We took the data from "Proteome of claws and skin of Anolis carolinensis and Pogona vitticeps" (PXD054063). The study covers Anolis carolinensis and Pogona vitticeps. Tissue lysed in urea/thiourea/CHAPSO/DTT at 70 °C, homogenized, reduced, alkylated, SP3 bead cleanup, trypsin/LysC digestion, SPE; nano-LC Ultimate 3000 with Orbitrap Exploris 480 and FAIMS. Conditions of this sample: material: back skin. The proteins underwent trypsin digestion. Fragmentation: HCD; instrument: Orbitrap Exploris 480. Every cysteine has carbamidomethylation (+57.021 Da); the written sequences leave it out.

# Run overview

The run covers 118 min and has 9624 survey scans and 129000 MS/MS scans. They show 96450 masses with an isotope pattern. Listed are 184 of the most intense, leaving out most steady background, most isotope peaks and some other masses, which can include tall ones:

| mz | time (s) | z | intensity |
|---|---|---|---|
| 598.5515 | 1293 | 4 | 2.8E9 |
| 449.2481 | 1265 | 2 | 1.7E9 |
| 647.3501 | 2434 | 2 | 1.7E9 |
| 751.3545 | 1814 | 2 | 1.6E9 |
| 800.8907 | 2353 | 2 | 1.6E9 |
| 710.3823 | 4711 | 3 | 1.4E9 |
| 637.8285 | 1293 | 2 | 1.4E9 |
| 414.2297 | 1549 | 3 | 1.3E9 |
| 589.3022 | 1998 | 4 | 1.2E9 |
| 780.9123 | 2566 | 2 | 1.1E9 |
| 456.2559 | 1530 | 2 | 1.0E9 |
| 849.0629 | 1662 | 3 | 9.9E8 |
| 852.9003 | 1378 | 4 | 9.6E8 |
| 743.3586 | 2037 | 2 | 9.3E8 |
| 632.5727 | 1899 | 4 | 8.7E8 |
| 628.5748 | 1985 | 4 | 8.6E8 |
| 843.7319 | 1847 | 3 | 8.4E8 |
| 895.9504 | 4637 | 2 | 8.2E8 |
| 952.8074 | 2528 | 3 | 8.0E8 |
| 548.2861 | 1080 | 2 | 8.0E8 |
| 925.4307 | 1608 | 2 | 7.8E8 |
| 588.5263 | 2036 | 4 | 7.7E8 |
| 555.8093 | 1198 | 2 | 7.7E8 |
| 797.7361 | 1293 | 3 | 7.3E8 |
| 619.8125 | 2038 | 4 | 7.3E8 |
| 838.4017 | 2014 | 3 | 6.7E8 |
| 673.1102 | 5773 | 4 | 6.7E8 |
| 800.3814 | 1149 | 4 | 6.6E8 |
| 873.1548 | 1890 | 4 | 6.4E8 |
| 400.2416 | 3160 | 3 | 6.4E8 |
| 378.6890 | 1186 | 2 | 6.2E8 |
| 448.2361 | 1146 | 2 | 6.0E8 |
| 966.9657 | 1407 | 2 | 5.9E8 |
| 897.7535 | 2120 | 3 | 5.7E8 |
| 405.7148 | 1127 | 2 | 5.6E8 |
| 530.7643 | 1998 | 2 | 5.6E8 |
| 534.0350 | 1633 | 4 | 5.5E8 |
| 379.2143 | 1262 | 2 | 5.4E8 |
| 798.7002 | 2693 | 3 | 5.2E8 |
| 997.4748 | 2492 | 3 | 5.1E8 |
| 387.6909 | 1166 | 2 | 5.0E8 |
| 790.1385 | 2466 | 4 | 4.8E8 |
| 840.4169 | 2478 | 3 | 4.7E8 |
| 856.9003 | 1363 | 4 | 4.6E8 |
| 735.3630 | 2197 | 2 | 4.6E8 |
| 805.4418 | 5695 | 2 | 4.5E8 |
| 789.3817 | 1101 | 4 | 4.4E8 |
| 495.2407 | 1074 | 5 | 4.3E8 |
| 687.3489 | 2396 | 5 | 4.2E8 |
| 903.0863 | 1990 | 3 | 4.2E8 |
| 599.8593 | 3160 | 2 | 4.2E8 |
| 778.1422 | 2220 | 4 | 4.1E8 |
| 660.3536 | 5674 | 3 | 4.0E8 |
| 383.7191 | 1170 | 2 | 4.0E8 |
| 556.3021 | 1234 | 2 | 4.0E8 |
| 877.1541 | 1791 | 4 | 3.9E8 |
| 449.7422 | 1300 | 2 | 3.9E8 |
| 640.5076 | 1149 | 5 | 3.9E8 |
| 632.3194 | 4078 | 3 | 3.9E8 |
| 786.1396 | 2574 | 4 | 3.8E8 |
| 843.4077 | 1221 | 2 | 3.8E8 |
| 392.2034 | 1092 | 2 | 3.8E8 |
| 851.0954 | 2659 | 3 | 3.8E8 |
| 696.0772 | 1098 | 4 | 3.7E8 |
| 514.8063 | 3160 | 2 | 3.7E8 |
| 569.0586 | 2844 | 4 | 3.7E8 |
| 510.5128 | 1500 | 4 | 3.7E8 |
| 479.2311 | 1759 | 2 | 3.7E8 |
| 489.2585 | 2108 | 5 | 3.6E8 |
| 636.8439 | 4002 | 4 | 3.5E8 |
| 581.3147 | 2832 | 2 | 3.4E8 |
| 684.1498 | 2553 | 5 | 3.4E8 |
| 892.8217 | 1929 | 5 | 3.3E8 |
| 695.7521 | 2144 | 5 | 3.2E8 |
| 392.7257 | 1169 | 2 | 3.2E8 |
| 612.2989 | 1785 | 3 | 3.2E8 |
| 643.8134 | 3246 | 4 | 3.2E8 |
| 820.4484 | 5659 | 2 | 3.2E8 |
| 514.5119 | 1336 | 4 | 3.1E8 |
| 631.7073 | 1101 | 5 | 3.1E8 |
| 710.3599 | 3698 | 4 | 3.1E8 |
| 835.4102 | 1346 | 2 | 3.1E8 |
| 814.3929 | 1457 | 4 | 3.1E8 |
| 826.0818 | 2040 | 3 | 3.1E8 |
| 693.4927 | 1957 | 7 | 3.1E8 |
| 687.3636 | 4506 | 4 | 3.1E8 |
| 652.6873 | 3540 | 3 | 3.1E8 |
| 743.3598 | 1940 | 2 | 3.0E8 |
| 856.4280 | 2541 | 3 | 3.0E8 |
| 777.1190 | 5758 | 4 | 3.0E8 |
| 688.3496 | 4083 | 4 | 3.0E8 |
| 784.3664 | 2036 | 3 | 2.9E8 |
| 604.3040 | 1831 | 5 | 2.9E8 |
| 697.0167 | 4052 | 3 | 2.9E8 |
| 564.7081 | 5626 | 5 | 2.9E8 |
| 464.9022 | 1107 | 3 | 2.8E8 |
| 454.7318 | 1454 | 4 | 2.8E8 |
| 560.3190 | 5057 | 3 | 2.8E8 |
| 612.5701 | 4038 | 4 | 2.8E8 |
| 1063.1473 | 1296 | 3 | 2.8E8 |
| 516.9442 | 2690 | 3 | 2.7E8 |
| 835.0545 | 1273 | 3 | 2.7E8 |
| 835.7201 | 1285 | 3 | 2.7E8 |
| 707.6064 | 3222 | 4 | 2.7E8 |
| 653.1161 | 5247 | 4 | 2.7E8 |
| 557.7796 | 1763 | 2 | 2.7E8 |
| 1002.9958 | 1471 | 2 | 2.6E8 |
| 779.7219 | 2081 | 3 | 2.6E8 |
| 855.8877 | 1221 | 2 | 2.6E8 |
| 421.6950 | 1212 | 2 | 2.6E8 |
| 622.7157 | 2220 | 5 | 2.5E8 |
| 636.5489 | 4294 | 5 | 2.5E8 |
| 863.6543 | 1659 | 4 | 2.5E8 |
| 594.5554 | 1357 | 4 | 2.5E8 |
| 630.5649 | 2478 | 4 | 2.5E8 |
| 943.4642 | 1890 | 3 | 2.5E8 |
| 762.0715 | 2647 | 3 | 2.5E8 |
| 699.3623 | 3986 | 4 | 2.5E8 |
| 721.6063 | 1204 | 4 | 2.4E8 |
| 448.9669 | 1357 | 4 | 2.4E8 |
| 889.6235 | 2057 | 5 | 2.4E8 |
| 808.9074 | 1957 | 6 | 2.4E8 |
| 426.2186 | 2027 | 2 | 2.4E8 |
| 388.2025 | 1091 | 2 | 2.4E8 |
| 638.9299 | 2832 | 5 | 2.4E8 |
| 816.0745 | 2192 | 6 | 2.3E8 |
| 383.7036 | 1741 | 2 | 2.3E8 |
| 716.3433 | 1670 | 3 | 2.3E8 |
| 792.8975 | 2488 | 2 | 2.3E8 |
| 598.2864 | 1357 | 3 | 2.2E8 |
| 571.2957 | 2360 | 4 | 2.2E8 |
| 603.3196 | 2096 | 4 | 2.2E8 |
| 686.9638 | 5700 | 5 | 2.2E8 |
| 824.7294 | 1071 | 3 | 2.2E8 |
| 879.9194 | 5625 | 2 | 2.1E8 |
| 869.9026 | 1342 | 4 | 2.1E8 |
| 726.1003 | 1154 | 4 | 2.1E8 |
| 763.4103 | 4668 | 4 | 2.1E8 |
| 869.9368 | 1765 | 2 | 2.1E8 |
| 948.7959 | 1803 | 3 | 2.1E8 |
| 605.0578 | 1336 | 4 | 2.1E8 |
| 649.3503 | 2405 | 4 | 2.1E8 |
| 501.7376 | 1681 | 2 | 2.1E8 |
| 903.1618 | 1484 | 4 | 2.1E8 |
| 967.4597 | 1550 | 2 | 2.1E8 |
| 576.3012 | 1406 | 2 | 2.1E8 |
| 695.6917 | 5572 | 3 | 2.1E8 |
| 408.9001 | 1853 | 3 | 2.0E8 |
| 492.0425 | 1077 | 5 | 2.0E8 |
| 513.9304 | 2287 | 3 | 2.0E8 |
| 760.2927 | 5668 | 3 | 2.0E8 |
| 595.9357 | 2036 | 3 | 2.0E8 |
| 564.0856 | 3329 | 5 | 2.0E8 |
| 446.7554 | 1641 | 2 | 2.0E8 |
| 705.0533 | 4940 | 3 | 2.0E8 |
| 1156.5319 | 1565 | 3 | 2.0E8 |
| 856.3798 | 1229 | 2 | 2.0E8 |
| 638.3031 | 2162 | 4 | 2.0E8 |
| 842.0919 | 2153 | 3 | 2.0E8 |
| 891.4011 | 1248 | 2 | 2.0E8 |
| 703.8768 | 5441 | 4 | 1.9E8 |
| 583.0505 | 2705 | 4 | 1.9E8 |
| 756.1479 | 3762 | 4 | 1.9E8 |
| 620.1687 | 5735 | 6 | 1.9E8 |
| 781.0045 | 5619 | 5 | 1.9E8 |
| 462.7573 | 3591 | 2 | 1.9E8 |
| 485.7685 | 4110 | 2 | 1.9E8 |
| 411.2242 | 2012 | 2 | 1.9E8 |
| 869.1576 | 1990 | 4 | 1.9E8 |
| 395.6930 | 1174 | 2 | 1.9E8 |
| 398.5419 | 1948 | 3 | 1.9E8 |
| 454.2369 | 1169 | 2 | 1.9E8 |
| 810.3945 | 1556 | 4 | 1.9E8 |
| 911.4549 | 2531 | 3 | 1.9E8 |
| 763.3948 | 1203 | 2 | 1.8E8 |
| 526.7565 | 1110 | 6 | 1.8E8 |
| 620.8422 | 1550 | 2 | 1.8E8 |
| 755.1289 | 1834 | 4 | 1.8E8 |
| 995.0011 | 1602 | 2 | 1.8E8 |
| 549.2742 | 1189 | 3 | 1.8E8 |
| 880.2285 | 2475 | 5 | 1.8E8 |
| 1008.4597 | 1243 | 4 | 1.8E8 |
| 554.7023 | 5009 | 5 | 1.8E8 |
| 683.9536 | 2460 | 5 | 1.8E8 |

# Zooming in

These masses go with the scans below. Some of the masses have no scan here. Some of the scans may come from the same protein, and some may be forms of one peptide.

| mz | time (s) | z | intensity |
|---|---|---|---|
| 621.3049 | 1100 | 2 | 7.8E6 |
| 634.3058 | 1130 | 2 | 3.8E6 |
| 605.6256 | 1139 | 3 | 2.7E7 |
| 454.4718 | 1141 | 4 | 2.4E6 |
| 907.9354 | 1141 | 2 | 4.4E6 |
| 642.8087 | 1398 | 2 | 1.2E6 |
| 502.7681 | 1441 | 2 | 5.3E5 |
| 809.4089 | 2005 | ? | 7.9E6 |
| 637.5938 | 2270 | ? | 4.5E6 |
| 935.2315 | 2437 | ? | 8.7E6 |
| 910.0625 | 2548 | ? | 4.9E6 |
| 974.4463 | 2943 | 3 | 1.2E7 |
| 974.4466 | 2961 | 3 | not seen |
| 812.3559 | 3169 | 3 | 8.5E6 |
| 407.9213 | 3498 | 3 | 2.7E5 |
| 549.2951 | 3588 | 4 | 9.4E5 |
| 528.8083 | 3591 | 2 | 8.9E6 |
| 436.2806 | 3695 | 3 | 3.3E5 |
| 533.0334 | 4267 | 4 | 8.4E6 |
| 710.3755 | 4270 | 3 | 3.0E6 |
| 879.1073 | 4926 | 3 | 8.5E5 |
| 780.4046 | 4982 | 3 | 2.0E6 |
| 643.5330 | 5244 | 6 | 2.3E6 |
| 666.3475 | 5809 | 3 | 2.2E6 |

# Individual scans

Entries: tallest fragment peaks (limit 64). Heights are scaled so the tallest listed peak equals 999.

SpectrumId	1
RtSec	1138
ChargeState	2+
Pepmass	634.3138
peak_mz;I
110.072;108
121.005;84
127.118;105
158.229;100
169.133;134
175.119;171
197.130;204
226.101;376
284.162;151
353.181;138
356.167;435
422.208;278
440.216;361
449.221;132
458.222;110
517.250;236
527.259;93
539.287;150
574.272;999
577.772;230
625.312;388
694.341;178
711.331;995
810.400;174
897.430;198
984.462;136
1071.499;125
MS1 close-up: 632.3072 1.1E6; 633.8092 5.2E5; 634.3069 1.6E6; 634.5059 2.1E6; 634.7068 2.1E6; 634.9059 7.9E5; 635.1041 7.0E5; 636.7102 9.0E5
Ions assigned: 574.272 (y8), 711.331 (y9), 356.167 (y9 2+), 625.312 (precursor-H2O 2+), 440.216 (b5-H2O), 517.250 (y7), 197.130 (b2), 897.430 (y11), 810.400 (y10), 175.119 (y1), 284.162 (b3), 539.287 (b6-H2O), 353.181 (b4-H2O), 984.462 (y12), 169.133 (a2), 449.221 (y11 2+), 1071.499 (y13), 458.222 (b5), 110.072 (imm(H))
Candidate sequences:
1. (+26.02)-LGSSSVHGGGGGGGR - likely, 80%
2. another sequence or form - long shot, 20%

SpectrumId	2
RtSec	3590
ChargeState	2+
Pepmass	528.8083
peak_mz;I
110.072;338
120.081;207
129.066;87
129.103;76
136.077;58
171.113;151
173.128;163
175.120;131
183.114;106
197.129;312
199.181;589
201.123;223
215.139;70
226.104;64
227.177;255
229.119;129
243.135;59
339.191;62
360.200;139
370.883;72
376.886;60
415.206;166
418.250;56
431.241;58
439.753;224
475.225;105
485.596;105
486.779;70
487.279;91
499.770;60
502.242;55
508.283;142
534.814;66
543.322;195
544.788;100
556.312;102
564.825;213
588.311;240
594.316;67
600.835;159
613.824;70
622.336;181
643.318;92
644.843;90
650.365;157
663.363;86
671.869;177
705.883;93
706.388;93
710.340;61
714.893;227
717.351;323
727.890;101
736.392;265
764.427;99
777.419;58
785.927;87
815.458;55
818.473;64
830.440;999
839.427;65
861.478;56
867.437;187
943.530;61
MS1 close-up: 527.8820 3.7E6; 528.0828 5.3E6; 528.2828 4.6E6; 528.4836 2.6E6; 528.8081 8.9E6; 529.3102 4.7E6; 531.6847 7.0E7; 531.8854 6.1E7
Ions assigned: 830.440 (y7), 199.181 (a2), 717.351 (y6), 227.177 (b2), 588.311 (y5), 360.200 (y3), 175.120 (y1), 475.225 (y4), 943.530 (y8)
Candidate sequences:
1. LILEIDNAR - near certain, 99%

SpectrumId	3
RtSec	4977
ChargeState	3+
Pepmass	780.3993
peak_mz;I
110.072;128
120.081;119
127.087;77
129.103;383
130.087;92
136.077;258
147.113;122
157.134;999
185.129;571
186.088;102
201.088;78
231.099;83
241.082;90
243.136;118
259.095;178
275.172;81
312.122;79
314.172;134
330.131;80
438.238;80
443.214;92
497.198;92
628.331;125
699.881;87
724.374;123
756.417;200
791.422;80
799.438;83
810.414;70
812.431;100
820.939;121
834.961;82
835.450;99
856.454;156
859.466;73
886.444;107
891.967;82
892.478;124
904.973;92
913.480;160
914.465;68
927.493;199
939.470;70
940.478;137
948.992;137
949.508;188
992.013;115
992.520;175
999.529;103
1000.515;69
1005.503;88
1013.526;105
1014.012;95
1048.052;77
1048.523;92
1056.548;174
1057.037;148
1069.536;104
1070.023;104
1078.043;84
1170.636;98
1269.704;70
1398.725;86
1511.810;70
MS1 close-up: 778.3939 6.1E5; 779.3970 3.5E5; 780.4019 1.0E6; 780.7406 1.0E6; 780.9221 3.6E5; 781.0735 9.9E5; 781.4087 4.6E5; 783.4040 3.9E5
Ions assigned: 157.134 (a2), 185.129 (b2), 129.103 (y1-H2O), 136.077 (imm(Y)), 756.417 (y11 2+), 259.095 (int EE), 913.480 (y14 2+), 856.454 (y13 2+), 948.992 (y15 2+), 940.478 (y15-NH3 2+), 314.172 (b3), 147.113 (y1), 820.939 (y12 2+), 243.136 (int LE), 886.444 (y6), 1013.526 (y16 2+), 1069.536 (y17-NH3 2+), 999.529 (y7), 186.088 (int AN), 812.431 (y12-NH3 2+), 1170.636 (y8), 443.214 (b4), 130.087 (y1-NH3), 904.973 (y14-NH3 2+), 241.082 (int EE-H2O), 699.881 (y10 2+), 1398.725 (y10), 1078.043 (y17 2+), 231.099 (int EE-CO), 275.172 (y2), 438.238 (y3), 330.131 (int EEA), 312.122 (int EEA-H2O), 201.088 (int EA), 1269.704 (y9), 1511.810 (y11)
Candidate sequences:
1. ALEEANAELEVK(+43.01)IREYYQK - very likely, 90%

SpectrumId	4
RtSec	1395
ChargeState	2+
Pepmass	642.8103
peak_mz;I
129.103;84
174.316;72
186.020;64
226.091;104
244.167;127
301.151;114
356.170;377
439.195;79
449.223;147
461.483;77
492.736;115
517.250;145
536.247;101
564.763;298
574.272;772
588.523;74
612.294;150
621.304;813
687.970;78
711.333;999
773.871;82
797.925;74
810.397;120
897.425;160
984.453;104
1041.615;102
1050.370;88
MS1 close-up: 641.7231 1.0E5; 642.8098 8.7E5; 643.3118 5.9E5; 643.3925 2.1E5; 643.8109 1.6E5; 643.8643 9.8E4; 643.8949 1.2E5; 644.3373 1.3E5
Ions assigned: 711.333 (b7), 574.272 (b6), 356.170 (b7 2+), 564.763 (y14 2+), 897.425 (y11), 449.223 (y11 2+), 517.250 (y7), 810.397 (y10), 492.736 (y12 2+), 301.151 (b3), 984.453 (y12), 536.247 (y13 2+), 129.103 (a1)
Candidate sequences:
1. (+43.01)-LGSSSVHGGGGGGGR - very likely, 90%

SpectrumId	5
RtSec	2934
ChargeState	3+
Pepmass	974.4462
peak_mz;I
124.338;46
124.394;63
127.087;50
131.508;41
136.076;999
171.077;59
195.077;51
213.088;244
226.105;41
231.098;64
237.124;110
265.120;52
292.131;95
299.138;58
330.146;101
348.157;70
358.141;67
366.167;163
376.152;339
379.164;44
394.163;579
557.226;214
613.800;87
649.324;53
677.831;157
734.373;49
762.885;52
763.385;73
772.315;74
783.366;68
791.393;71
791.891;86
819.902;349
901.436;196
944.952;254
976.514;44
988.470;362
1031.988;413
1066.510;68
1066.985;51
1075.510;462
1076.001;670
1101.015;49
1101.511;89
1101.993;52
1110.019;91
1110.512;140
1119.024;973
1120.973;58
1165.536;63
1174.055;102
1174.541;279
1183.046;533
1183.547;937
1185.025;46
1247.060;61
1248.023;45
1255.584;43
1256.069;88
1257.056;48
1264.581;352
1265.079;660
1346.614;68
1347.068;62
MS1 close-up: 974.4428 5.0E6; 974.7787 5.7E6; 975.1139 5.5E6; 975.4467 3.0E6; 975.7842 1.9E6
Ions assigned: 136.076 (imm(Y)), 1119.024 (y25 2+), 1183.547 (y26 2+ isotope), 1265.079 (y27 2+ isotope), 394.163 (b3), 1183.046 (y26 2+), 1075.510 (y24 2+), 1031.988 (y23 2+), 988.470 (y22 2+), 1264.581 (y27 2+), 819.902 (y19 2+), 376.152 (b3-H2O), 1174.541 (y26-NH3 2+), 944.952 (y21 2+), 213.088 (b2-H2O), 557.226 (b4), 901.436 (y20 2+), 366.167 (a3), 677.831 (y15 2+), 1110.512 (y25-NH3 2+), 237.124 (int TY-CO), 292.131 (int YQ), 1110.019 (y25-H2O 2+), 1256.069 (y27-NH3 2+), 613.800 (y13 2+), 791.891 (y18 2+ isotope), 772.315 (b6), 763.385 (y17 2+ isotope), 791.393 (y18 2+), 231.098 (b2), 649.324 (y14 2+), 265.120 (int TY), 762.885 (y17 2+), 1066.985 (y24-NH3 2+), 734.373 (y16 2+), 379.164 (int YQS), 1255.584 (y27-H2O 2+)
Candidate sequences:
1. (+42.01)-STYYQSSSSSYGGGLGAGSGGGSYRVSSGR - near certain, 99%

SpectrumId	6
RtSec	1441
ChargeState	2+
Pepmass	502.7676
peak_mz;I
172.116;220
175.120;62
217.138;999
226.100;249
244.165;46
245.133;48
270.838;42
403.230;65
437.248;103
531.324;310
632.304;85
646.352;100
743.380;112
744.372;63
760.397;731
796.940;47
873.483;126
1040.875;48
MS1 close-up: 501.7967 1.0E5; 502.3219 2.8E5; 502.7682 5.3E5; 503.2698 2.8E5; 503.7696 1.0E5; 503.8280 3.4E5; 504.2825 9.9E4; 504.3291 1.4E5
Ions assigned: 217.138 (a2), 760.397 (y6), 531.324 (y4), 873.483 (y7), 743.380 (b6), 437.248 (y7 2+), 646.352 (y5), 245.133 (b2)
Candidate sequences:
1. MINDLRDK - near certain, 99%

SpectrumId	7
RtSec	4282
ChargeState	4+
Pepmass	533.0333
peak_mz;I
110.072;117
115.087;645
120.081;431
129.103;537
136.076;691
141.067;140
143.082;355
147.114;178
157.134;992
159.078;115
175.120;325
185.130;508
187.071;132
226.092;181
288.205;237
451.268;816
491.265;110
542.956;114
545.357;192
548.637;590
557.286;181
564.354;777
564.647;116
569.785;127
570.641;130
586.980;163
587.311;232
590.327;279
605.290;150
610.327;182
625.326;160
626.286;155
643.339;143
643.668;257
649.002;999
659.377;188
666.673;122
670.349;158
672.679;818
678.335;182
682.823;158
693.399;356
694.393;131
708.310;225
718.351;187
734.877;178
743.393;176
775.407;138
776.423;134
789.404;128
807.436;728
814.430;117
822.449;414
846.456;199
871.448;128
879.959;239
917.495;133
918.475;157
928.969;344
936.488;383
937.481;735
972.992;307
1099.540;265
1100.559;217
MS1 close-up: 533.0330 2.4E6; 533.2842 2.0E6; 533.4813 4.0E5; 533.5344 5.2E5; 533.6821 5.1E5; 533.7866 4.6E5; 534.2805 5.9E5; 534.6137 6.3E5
Ions assigned: 649.002 (y15 3+), 157.134 (a2), 672.679 (y16 3+), 451.268 (y3), 564.354 (y4), 937.481 (y14 2+), 807.436 (y6), 136.076 (imm(Y)), 115.087 (int AA-CO), 548.637 (y12 3+), 185.130 (b2), 120.081 (imm(F)), 822.449 (y12 2+), 936.488 (y7), 693.399 (y5), 143.082 (int AA), 928.969 (y14-NH3 2+), 175.120 (y1), 972.992 (y15 2+), 1099.540 (y8), 879.959 (y13 2+), 288.205 (y2), 587.311 (y13 3+ isotope), 545.357 (int FRLK), 586.980 (y13 3+), 625.326 (y14 3+), 918.475 (y7-H2O), 187.071 (int AD), 871.448 (y13-NH3 2+), 789.404 (b7), 159.078 (int AD-CO)
Candidate sequences:
1. LAADDFRLKYENELYLR - near certain, 99%

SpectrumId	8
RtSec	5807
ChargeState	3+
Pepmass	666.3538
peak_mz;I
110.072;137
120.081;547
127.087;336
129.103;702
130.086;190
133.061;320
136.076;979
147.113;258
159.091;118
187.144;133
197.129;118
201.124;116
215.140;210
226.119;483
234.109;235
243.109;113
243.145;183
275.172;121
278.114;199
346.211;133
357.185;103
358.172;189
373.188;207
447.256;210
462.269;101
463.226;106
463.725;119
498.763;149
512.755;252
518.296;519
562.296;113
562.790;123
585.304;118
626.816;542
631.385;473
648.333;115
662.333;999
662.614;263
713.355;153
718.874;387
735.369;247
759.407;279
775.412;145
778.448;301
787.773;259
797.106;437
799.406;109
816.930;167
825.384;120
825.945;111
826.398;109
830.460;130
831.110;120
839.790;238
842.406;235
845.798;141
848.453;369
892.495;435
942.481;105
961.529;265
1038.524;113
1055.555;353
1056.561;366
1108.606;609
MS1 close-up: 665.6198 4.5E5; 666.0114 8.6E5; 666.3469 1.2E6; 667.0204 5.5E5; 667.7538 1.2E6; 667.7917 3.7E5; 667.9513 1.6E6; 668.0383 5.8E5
Ions assigned: 662.333 (b12 2+), 626.816 (b11 2+), 718.874 (b13 2+), 133.061 (y1), 512.755 (b9 2+), 234.109 (y2), 816.930 (b15-H2O 2+), 775.412 (b14 2+), 110.072 (imm(H)), 463.725 (b8 2+ isotope), 201.124 (b2), 562.296 (b10 2+), 825.945 (b15 2+), 463.226 (b8 2+)
Candidate sequences:
1. SLREHMGNVVEALITLTN - near certain, 99%

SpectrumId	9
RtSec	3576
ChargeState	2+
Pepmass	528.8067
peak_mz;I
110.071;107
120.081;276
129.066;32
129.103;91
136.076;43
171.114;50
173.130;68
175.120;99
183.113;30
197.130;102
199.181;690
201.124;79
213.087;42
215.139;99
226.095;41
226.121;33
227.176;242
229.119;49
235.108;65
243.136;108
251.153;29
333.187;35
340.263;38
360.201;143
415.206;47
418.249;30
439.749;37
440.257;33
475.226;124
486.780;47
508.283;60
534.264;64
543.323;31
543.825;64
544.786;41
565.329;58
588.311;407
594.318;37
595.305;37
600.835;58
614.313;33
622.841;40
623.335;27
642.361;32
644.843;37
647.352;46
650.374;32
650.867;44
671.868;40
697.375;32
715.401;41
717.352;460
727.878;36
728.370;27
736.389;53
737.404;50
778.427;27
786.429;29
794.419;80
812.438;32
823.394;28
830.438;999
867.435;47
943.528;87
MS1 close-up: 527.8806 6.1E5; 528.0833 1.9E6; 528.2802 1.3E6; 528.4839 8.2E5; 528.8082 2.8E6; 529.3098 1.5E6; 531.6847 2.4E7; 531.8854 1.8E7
The same precursor as scan 2 and at about the same time. The peaks in common include that scan's b2, y1, y3, y4, y5, y6, y7 and y8.
Ions assigned: 830.438 (y7), 199.181 (a2), 717.352 (y6), 588.311 (y5), 227.176 (b2), 360.201 (y3), 475.226 (y4), 243.136 (int LE), 175.120 (y1), 215.139 (int LE-CO), 943.528 (y8), 201.124 (int ID-CO), 229.119 (int ID), 340.263 (b3)
Candidate sequences:
1. LILEIDNAR - near certain, 99%

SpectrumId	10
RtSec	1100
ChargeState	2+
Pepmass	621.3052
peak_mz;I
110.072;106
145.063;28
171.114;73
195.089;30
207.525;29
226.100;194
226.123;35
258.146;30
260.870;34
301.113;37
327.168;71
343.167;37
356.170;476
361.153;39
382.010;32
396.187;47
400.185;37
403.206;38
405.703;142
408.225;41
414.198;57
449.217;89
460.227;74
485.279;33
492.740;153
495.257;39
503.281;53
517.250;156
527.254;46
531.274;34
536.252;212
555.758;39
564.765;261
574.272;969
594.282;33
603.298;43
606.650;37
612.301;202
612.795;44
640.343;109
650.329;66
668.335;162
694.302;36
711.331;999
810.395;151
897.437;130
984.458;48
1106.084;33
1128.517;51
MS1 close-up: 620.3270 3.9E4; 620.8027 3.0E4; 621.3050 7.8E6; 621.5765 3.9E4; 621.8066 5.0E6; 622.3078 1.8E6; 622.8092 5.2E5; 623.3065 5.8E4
Compared with scan 4, the neutral mass is about 43.01 Da lighter. Shared peaks include scan 4's y7, y10, y11, y11 2+, y12, y12 2+, y13 2+ and y14 2+. Moved by the same mass: that scan's b3 to 258.146, b6 to 531.274, b7 to 668.335.
Ions assigned: 711.331 (y9), 574.272 (y8), 356.170 (y9 2+), 564.765 (y14 2+), 536.252 (y13 2+), 612.301 (precursor-H2O 2+), 668.335 (b7), 517.250 (y7), 492.740 (y12 2+), 810.395 (y10), 405.703 (y10 2+), 897.437 (y11), 640.343 (a7), 110.072 (imm(H)), 449.217 (y11 2+), 460.227 (y6), 171.114 (b2), 327.168 (b4-H2O), 650.329 (b7-H2O), 414.198 (b5-H2O), 503.281 (a6), 1128.517 (y14), 984.458 (y12), 527.254 (y13-H2O 2+), 612.795 (precursor-NH3 2+), 555.758 (y14-H2O 2+), 403.206 (y5), 694.302 (y9-NH3), 531.274 (b6), 258.146 (b3), 195.089 (int HG), 145.063 (int GS)
Candidate sequences:
1. LGSSSVHGGGGGGGR - near certain, 99%

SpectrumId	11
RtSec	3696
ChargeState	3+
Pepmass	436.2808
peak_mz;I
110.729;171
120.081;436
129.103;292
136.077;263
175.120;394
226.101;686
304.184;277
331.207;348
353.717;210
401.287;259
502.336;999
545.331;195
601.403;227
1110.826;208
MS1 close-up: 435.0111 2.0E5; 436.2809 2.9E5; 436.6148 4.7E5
Ions assigned: 502.336 (y4), 175.120 (y1), 304.184 (b5 2+), 401.287 (y3), 601.403 (y5), 353.717 (b6 2+)
Candidate sequences:
1. IKHLDVVTLLR - near certain, 99%

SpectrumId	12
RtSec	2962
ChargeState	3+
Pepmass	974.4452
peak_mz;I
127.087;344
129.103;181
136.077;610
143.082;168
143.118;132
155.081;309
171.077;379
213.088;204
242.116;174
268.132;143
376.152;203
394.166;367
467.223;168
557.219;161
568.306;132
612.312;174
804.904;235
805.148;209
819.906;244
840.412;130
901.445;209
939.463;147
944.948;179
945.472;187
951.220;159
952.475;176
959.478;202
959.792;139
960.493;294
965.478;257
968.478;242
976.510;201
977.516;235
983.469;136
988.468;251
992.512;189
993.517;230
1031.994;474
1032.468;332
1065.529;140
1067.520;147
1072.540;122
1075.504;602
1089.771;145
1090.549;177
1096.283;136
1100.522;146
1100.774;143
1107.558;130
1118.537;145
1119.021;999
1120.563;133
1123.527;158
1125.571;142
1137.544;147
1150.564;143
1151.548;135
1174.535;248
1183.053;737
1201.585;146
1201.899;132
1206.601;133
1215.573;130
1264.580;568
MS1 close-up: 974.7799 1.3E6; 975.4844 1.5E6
Same precursor as scan 5 and at about the same time. Shared peaks include scan 5's y20 2+, y21 2+, y22 2+, y23 2+, y24 2+, y25 2+, y26 2+ and y27 2+.
Ions assigned: 1119.021 (y25 2+), 1183.053 (y26 2+), 136.077 (imm(Y)), 1075.504 (y24 2+), 1264.580 (y27 2+), 1031.994 (y23 2+), 394.166 (b3), 988.468 (y22 2+), 1174.535 (y26-NH3 2+), 819.906 (y19 2+), 968.478 (y9), 901.445 (y20 2+), 213.088 (b2-H2O), 376.152 (b3-H2O), 944.948 (y21 2+), 557.219 (b4), 1065.529 (y11-NH3), 1151.548 (y12-H2O)
Candidate sequences:
1. (+42.01)-STYYQSSSSSYGGGLGAGSGGGSYRVSSGR - very likely, 90%

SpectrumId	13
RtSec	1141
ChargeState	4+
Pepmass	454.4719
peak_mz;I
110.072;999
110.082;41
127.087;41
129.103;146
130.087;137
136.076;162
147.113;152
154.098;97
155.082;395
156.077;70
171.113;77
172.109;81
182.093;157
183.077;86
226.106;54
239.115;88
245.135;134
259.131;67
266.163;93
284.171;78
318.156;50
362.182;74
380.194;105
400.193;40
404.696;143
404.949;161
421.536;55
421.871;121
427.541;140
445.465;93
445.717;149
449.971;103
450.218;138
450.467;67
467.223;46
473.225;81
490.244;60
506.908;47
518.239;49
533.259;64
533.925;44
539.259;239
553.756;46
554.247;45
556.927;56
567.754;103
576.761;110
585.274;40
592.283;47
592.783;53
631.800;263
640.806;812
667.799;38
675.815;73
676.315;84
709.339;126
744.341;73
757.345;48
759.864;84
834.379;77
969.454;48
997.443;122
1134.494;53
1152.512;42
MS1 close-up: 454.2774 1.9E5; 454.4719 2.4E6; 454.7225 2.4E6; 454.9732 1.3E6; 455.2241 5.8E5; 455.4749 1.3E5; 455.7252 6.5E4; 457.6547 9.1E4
Ions assigned: 110.072 (imm(H)), 640.806 (y10 2+), 631.800 (y10-H2O 2+), 539.259 (y13 3+), 136.076 (imm(Y)), 404.949 (y13 4+ isotope), 182.093 (b2-H2O), 147.113 (y1), 129.103 (y1-H2O), 404.696 (y13 4+), 427.541 (y10 3+), 450.218 (precursor-NH3 4+), 130.087 (y1-NH3), 709.339 (y11 2+), 380.194 (b4-H2O), 449.971 (precursor-H2O 4+), 266.163 (y2-H2O), 239.115 (int TH), 183.077 (b2-NH3), 676.315 (b12-NH3 2+), 759.864 (y12 2+), 172.109 (a2), 473.225 (y11 3+), 284.171 (y2), 675.815 (b12-H2O 2+), 450.467 (precursor-NH3 4+ isotope), 259.131 (b5-H2O 2+), 556.927 (b14 3+), 592.783 (y9 2+ isotope), 518.239 (b5-NH3), 757.345 (b13-H2O 2+), 506.908 (y12 3+), 592.283 (y9 2+)
Candidate sequences:
1. QAPTHPSRDYSQYHK - near certain, 99%

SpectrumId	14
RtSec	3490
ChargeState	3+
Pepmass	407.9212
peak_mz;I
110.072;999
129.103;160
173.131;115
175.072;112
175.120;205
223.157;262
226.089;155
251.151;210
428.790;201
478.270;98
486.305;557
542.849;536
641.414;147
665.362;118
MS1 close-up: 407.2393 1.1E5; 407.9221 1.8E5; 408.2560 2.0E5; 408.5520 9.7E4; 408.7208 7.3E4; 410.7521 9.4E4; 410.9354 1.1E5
Ions assigned: 110.072 (imm(H)), 486.305 (y8 2+), 542.849 (y9 2+), 223.157 (a2), 251.151 (b2), 175.120 (y1), 428.790 (y7 2+), 641.414 (y5-NH3), 665.362 (b6)
Candidate sequences:
1. HLDVVTLLRR - near certain, 99%

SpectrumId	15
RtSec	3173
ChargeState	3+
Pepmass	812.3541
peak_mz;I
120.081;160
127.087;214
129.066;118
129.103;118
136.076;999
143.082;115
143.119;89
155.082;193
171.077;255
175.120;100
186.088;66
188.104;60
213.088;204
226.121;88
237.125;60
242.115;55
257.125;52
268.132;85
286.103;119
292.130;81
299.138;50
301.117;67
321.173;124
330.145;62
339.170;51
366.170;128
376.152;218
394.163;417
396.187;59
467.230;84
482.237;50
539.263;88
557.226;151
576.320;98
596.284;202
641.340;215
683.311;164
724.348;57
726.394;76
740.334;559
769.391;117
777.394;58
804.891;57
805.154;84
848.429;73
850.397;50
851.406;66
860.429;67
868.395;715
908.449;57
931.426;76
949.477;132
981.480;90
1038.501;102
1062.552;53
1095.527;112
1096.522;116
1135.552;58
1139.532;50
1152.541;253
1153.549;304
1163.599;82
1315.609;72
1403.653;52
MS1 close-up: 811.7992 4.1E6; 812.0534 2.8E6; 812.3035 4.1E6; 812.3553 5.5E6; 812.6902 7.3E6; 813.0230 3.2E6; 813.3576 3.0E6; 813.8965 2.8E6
Ions assigned: 136.076 (imm(Y)), 868.395 (y10), 740.334 (y8), 394.163 (b3), 1153.549 (y14 isotope), 1152.541 (y14), 376.152 (b3-H2O), 213.088 (b2-H2O), 596.284 (y6), 683.311 (y7), 557.226 (b4), 366.170 (a3), 129.066 (int GA), 1096.522 (y13 isotope), 1095.527 (y13), 1038.501 (y12), 175.120 (y1), 981.480 (y11), 539.263 (y5), 292.130 (int YQ), 1315.609 (y15), 186.088 (int GAG), 482.237 (y4)
Candidate sequences:
1. (+42.01)-STYYQSSSSSYGGGLGAGSGGGSYR - near certain, 99%

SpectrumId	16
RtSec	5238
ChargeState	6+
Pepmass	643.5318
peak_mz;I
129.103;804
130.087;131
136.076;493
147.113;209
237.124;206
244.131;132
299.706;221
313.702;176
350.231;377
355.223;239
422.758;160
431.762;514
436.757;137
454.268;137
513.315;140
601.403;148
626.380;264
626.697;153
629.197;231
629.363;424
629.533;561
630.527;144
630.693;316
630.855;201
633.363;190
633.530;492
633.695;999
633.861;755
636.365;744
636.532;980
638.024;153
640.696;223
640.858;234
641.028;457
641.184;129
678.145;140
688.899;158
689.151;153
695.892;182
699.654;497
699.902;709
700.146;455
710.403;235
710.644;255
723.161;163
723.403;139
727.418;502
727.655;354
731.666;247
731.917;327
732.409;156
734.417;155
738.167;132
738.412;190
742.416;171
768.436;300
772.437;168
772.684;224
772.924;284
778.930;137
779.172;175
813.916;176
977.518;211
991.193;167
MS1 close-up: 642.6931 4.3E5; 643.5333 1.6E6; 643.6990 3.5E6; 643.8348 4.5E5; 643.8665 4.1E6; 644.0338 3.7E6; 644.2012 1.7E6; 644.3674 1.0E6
Ions assigned: no assignments
Candidate sequences: unassigned

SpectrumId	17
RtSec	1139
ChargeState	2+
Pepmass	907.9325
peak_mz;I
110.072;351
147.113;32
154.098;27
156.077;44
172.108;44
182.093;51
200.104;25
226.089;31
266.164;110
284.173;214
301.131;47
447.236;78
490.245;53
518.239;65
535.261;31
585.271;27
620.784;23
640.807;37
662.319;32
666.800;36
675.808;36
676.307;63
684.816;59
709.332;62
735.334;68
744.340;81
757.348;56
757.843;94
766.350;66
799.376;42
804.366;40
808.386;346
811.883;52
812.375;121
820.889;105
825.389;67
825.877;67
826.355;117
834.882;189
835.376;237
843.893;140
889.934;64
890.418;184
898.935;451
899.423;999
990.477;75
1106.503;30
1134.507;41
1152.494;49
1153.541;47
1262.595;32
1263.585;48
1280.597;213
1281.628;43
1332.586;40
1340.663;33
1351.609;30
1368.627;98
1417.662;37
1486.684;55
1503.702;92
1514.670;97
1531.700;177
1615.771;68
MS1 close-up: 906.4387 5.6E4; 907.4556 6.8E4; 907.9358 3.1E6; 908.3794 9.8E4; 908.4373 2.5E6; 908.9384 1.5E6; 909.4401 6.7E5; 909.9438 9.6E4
Same neutral mass as scan 13, at another charge and at about the same time. Shared peaks include scan 13's y1, y2, y10 2+ and y11 2+.
Ions assigned: 899.423 (precursor-NH3 2+), 898.935 (precursor-H2O 2+), 110.072 (imm(H)), 808.386 (y13 2+), 835.376 (y14-NH3 2+), 284.173 (y2), 1280.597 (y10), 834.882 (b14 2+), 1531.700 (b13), 843.893 (y14 2+), 826.355 (b14-NH3 2+), 1368.627 (b12), 1514.670 (b13-NH3), 757.843 (b13-NH3 2+), 1503.702 (a13), 447.236 (y3), 990.477 (b9), 1615.771 (y13), 825.389 (y6), 825.877 (b14-H2O 2+), 766.350 (b13 2+), 518.239 (b5-NH3), 676.307 (b12-NH3 2+), 709.332 (y11 2+), 684.816 (b12 2+), 757.348 (b13-H2O 2+), 182.093 (b2-H2O), 1263.585 (y10-NH3), 301.131 (int YH), 1153.541 (b10), 172.108 (a2), 799.376 (y13-H2O 2+), 1417.662 (y11), 640.807 (y10 2+), 675.808 (b12-H2O 2+), 662.319 (y5), 147.113 (y1), 1262.595 (y10-H2O), 535.261 (b5), 1351.609 (b12-NH3), 200.104 (b2), 620.784 (b11 2+)
Candidate sequences:
1. QAPTHPSRDYSQYHK - near certain, 99%

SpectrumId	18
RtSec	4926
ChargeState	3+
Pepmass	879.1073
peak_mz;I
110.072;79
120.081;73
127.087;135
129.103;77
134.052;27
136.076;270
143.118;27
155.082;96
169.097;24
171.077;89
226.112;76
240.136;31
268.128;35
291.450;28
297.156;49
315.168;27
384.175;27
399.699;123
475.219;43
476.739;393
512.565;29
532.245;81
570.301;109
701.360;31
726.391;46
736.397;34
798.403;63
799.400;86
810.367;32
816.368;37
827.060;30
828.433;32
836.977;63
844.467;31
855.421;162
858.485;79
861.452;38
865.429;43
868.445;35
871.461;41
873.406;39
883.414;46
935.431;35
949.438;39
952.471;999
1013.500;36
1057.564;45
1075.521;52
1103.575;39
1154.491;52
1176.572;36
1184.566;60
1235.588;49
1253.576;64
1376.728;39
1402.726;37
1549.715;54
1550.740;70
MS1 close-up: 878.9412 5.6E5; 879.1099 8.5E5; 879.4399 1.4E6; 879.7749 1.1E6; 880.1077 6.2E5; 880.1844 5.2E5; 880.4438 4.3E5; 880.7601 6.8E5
Ions assigned: no assignments
Candidate sequences: no reliable match

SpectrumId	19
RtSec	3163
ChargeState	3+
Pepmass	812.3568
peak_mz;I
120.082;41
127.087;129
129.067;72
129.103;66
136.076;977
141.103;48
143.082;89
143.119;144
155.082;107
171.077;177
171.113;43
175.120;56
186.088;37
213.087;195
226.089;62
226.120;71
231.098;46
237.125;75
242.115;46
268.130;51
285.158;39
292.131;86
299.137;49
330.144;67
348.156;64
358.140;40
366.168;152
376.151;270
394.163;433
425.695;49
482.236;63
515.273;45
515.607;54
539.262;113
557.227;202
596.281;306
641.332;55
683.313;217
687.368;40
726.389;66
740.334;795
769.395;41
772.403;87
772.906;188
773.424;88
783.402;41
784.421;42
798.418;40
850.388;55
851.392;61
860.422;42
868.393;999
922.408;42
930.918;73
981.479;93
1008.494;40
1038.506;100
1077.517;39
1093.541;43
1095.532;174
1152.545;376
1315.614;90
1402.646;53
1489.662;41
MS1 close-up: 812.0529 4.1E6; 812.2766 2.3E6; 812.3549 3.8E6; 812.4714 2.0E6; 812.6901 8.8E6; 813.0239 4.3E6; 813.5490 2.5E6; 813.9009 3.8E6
The same precursor as scan 15 and at about the same time. The peaks in common include that scan's y7, y8, y10, y11, y12, y13, y14 and y15.
Ions assigned: 868.393 (y10), 136.076 (imm(Y)), 740.334 (y8), 394.163 (b3), 1152.545 (y14), 596.281 (y6), 376.151 (b3-H2O), 683.313 (y7), 557.227 (b4), 213.087 (b2-H2O), 1095.532 (y13), 366.168 (a3), 143.119 (int GL-CO), 539.262 (y5), 1038.506 (y12), 981.479 (y11), 1315.614 (y15), 292.131 (int YQ), 930.918 (y21-H2O 2+), 129.067 (int GA), 482.236 (y4), 175.120 (y1), 850.388 (y10-H2O), 1402.646 (y16), 425.695 (y10-H2O 2+), 231.098 (b2), 171.113 (int GL), 1489.662 (y17), 285.158 (int GGGL), 1077.517 (y13-H2O), 186.088 (int GAG)
Candidate sequences:
1. (+42.01)-STYYQSSSSSYGGGLGAGSGGGSYR - near certain, 99%

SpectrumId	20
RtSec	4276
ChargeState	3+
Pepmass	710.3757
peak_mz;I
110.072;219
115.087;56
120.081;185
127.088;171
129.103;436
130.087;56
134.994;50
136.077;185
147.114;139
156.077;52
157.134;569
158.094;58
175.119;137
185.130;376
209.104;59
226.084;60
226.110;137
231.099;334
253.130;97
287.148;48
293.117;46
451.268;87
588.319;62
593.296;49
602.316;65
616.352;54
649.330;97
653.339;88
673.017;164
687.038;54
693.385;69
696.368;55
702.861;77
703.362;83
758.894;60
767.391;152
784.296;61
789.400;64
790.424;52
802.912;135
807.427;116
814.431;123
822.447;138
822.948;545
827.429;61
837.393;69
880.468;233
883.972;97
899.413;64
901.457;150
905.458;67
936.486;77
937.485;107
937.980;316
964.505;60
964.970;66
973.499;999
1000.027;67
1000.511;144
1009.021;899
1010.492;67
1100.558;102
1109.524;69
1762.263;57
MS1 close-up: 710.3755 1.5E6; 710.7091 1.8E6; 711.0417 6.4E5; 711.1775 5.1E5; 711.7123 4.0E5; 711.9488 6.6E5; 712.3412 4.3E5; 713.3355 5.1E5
Same neutral mass as scan 7, in a different charge state and at about the same time. The peaks in common include that scan's b7, y1, y3, y5, y6, y7, y12 2+ and y14 2+.
Ions assigned: 157.134 (a2), 185.130 (b2), 136.077 (imm(Y)), 120.081 (imm(F)), 822.447 (y12 2+), 175.119 (y1), 807.427 (y6), 937.485 (y14 2+), 653.339 (b11-NH3 2+), 451.268 (y3), 936.486 (y7), 693.385 (y5), 789.400 (b7), 588.319 (b10-H2O 2+), 158.094 (y1-NH3), 790.424 (y6-NH3)
Candidate sequences:
1. LAADDFRLKYENELYLR - near certain, 99%

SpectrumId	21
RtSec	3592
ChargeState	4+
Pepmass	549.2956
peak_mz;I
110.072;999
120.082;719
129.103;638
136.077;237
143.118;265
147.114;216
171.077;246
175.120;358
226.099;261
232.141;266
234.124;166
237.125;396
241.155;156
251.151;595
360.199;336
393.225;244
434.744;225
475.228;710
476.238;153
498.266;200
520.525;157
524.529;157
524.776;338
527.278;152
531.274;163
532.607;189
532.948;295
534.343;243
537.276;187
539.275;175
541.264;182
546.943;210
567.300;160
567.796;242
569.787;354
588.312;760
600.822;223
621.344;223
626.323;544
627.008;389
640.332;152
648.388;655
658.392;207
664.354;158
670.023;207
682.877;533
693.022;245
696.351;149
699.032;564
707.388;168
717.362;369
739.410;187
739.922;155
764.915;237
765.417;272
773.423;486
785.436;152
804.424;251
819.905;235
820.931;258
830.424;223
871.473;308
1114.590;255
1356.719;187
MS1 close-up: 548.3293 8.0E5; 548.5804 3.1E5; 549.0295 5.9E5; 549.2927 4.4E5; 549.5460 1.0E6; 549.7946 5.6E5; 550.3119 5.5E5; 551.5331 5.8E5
Relative to scan 2, the neutral mass is about 1137.55 Da heavier. Recurring here: that scan's y1, y3, y4, y5, y6 and y7.
Ions assigned: 110.072 (imm(H)), 588.312 (y5), 475.228 (y4), 251.151 (b2), 626.323 (b11 2+), 682.877 (b12 2+), 717.362 (y6), 175.120 (y1), 569.787 (b10 2+), 360.199 (y3), 765.417 (y13 2+ isotope), 764.915 (y13 2+), 830.424 (y7), 739.410 (b13 2+), 707.388 (y12 2+)
Candidate sequences:
1. IHNTTVDNSRLILEIDNAR - near certain, 99%

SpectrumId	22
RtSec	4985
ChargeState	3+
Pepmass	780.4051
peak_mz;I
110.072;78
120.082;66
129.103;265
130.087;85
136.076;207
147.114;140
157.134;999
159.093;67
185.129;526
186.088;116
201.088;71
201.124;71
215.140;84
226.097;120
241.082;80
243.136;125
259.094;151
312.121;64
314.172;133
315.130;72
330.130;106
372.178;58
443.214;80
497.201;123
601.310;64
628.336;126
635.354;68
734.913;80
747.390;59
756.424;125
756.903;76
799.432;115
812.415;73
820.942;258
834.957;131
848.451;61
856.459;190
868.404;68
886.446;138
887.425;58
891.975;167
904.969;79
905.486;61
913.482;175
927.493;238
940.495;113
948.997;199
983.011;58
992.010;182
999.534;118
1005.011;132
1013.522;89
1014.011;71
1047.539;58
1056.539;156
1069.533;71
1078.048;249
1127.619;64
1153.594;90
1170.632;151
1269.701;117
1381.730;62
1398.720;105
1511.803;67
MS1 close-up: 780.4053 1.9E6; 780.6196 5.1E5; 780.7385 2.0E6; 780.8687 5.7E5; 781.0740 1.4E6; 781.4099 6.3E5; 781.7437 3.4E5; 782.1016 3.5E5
Same precursor as scan 3 and at about the same time. The peaks in common include that scan's y9, y11 2+, y12 2+, y13 2+, y14 2+, y15 2+, y16 2+ and y17 2+.
Ions assigned: 157.134 (a2), 185.129 (b2), 129.103 (y1-H2O), 820.942 (y12 2+), 1078.048 (y17 2+), 136.076 (imm(Y)), 948.997 (y15 2+), 856.459 (y13 2+), 913.482 (y14 2+), 1170.632 (y8), 259.094 (int EE), 147.114 (y1), 886.446 (y6), 314.172 (b3), 1005.011 (y16-NH3 2+), 243.136 (int LE), 756.424 (y11 2+), 999.534 (y7), 1269.701 (y9), 186.088 (int AN), 940.495 (y15-NH3 2+), 330.130 (int EEA), 1153.594 (y8-NH3), 1013.522 (y16 2+), 130.087 (y1-NH3), 215.140 (int LE-CO), 241.082 (int EE-H2O), 443.214 (b4), 904.969 (y14-NH3 2+), 315.130 (int EAN), 1069.533 (y17-NH3 2+), 201.088 (int EA), 635.354 (y9 2+), 312.121 (int EEA-H2O), 1381.730 (y10-NH3), 372.178 (int LEE)
Candidate sequences:
1. ALEEANAELEVK(+43.01)IREYYQK - very likely, 90%

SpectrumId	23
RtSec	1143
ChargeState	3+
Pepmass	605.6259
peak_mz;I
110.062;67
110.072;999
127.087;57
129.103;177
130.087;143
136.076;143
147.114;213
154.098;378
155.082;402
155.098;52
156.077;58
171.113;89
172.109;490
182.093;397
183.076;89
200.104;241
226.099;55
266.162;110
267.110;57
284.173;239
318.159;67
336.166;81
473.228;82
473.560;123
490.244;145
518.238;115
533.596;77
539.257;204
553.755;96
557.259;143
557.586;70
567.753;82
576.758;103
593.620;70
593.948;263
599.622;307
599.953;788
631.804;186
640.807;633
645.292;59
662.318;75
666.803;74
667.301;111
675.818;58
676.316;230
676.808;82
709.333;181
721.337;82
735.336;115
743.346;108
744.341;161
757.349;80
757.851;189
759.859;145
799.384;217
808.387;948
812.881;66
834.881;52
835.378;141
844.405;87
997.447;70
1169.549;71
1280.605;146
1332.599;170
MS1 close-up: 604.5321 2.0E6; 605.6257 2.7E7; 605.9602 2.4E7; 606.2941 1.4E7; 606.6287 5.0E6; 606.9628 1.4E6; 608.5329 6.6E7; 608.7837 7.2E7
The same neutral mass as scan 13, at another charge and at about the same time. Recurring here: scan 13's y1, y2, y10 2+, y11 2+, y12 2+ and y13 3+.
Ions assigned: 110.072 (imm(H)), 808.387 (y13 2+), 599.953 (precursor-NH3 3+), 640.807 (y10 2+), 172.109 (a2), 182.093 (b2-H2O), 599.622 (precursor-H2O 3+), 200.104 (b2), 284.173 (y2), 799.384 (y13-H2O 2+), 147.114 (y1), 539.257 (y13 3+), 631.804 (y10-H2O 2+), 709.333 (y11 2+), 129.103 (y1-H2O), 1280.605 (y10), 759.859 (y12 2+), 136.076 (imm(Y)), 130.087 (y1-NH3), 518.238 (b5-NH3), 266.162 (y2-H2O), 183.076 (b2-NH3), 336.166 (int PTH), 757.349 (b13-H2O 2+), 318.159 (int PTH-H2O), 675.818 (b12-H2O 2+), 834.881 (b14 2+)
Candidate sequences:
1. QAPTHPSRDYSQYHK - near certain, 99%

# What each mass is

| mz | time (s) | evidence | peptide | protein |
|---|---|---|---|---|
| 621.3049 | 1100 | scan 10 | LGSSSVHGGGGGGGR | Keratin, type I cytoskeletal 19-like (A0ABM5GRU0) (or a close relative) |
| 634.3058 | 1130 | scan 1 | (+26.02)-LGSSSVHGGGGGGGR (uncertain) | Keratin, type I cytoskeletal 19-like (A0ABM5GRU0) (or a close relative), if the peptide is right |
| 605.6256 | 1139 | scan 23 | QAPTHPSRDYSQYHK | Keratin, type I cytoskeletal 19-like (A0ABM5GRU0) (or a close relative) |
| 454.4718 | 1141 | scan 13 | QAPTHPSRDYSQYHK | Keratin, type I cytoskeletal 19-like (A0ABM5GRU0) (or a close relative) |
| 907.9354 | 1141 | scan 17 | QAPTHPSRDYSQYHK | Keratin, type I cytoskeletal 19-like (A0ABM5GRU0) (or a close relative) |
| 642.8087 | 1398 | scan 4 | (+43.01)-LGSSSVHGGGGGGGR | Keratin, type I cytoskeletal 19-like (A0ABM5GRU0) (or a close relative) |
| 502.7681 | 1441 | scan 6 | MINDLRDK | Keratin, type I cytoskeletal 19-like (A0ABM5GRU0) (or a close relative) |
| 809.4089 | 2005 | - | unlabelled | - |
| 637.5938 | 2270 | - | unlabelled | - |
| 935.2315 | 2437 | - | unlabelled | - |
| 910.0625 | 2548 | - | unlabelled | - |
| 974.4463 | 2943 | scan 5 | (+42.01)-STYYQSSSSSYGGGLGAGSGGGSYRVSSGR | Keratin, type I cytoskeletal 19-like (A0ABM5GRU0) (or a close relative) |
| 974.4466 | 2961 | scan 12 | (+42.01)-STYYQSSSSSYGGGLGAGSGGGSYRVSSGR | Keratin, type I cytoskeletal 19-like (A0ABM5GRU0) (or a close relative) |
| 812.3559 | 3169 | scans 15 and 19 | (+42.01)-STYYQSSSSSYGGGLGAGSGGGSYR | Keratin, type I cytoskeletal 19-like (A0ABM5GRU0) (or a close relative) |
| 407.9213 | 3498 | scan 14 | HLDVVTLLRR | CACNA1C |
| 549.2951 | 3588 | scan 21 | IHNTTVDNSRLILEIDNAR | Keratin, type I cytoskeletal 19-like (A0ABM5GRU0) (or a close relative) |
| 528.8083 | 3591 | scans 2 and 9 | LILEIDNAR | Keratin, type I cytoskeletal 19-like (A0ABM5GRU0) (or a close relative) |
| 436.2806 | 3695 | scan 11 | IKHLDVVTLLR | CACNA1C |
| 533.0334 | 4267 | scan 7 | LAADDFRLKYENELYLR | Keratin, type I cytoskeletal 19-like (A0ABM5GRU0) (or a close relative) |
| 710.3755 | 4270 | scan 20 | LAADDFRLKYENELYLR | Keratin, type I cytoskeletal 19-like (A0ABM5GRU0) (or a close relative) |
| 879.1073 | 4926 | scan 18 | unlabelled | - |
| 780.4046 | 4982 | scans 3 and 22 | ALEEANAELEVK(+43.01)IREYYQK | Keratin, type I cytoskeletal 19-like (A0ABM5GRU0) (or a close relative) |
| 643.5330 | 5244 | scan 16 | unlabelled | - |
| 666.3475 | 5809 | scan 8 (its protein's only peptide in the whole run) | SLREHMGNVVEALITLTN | HYPK (rests on one peptide) |

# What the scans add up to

- Scans 2, 3, 4, 5, 6, 7, 9, 10, 12, 13, 15, 17, 19, 20, 21, 22 and 23: 9 peptides of Keratin, type I cytoskeletal 19-like (LOC110074850, A0ABM5GRU0). These scans cover residues 2-46 and 170-247 of its 518 residues. Scan 1 may belong here too.
- Scans 11 and 14: 2 peptides of Voltage-dependent L-type calcium channel subunit alpha (CACNA1C, A0ABM5GE59). These scans cover residues 1596-1607 of its 2214 residues.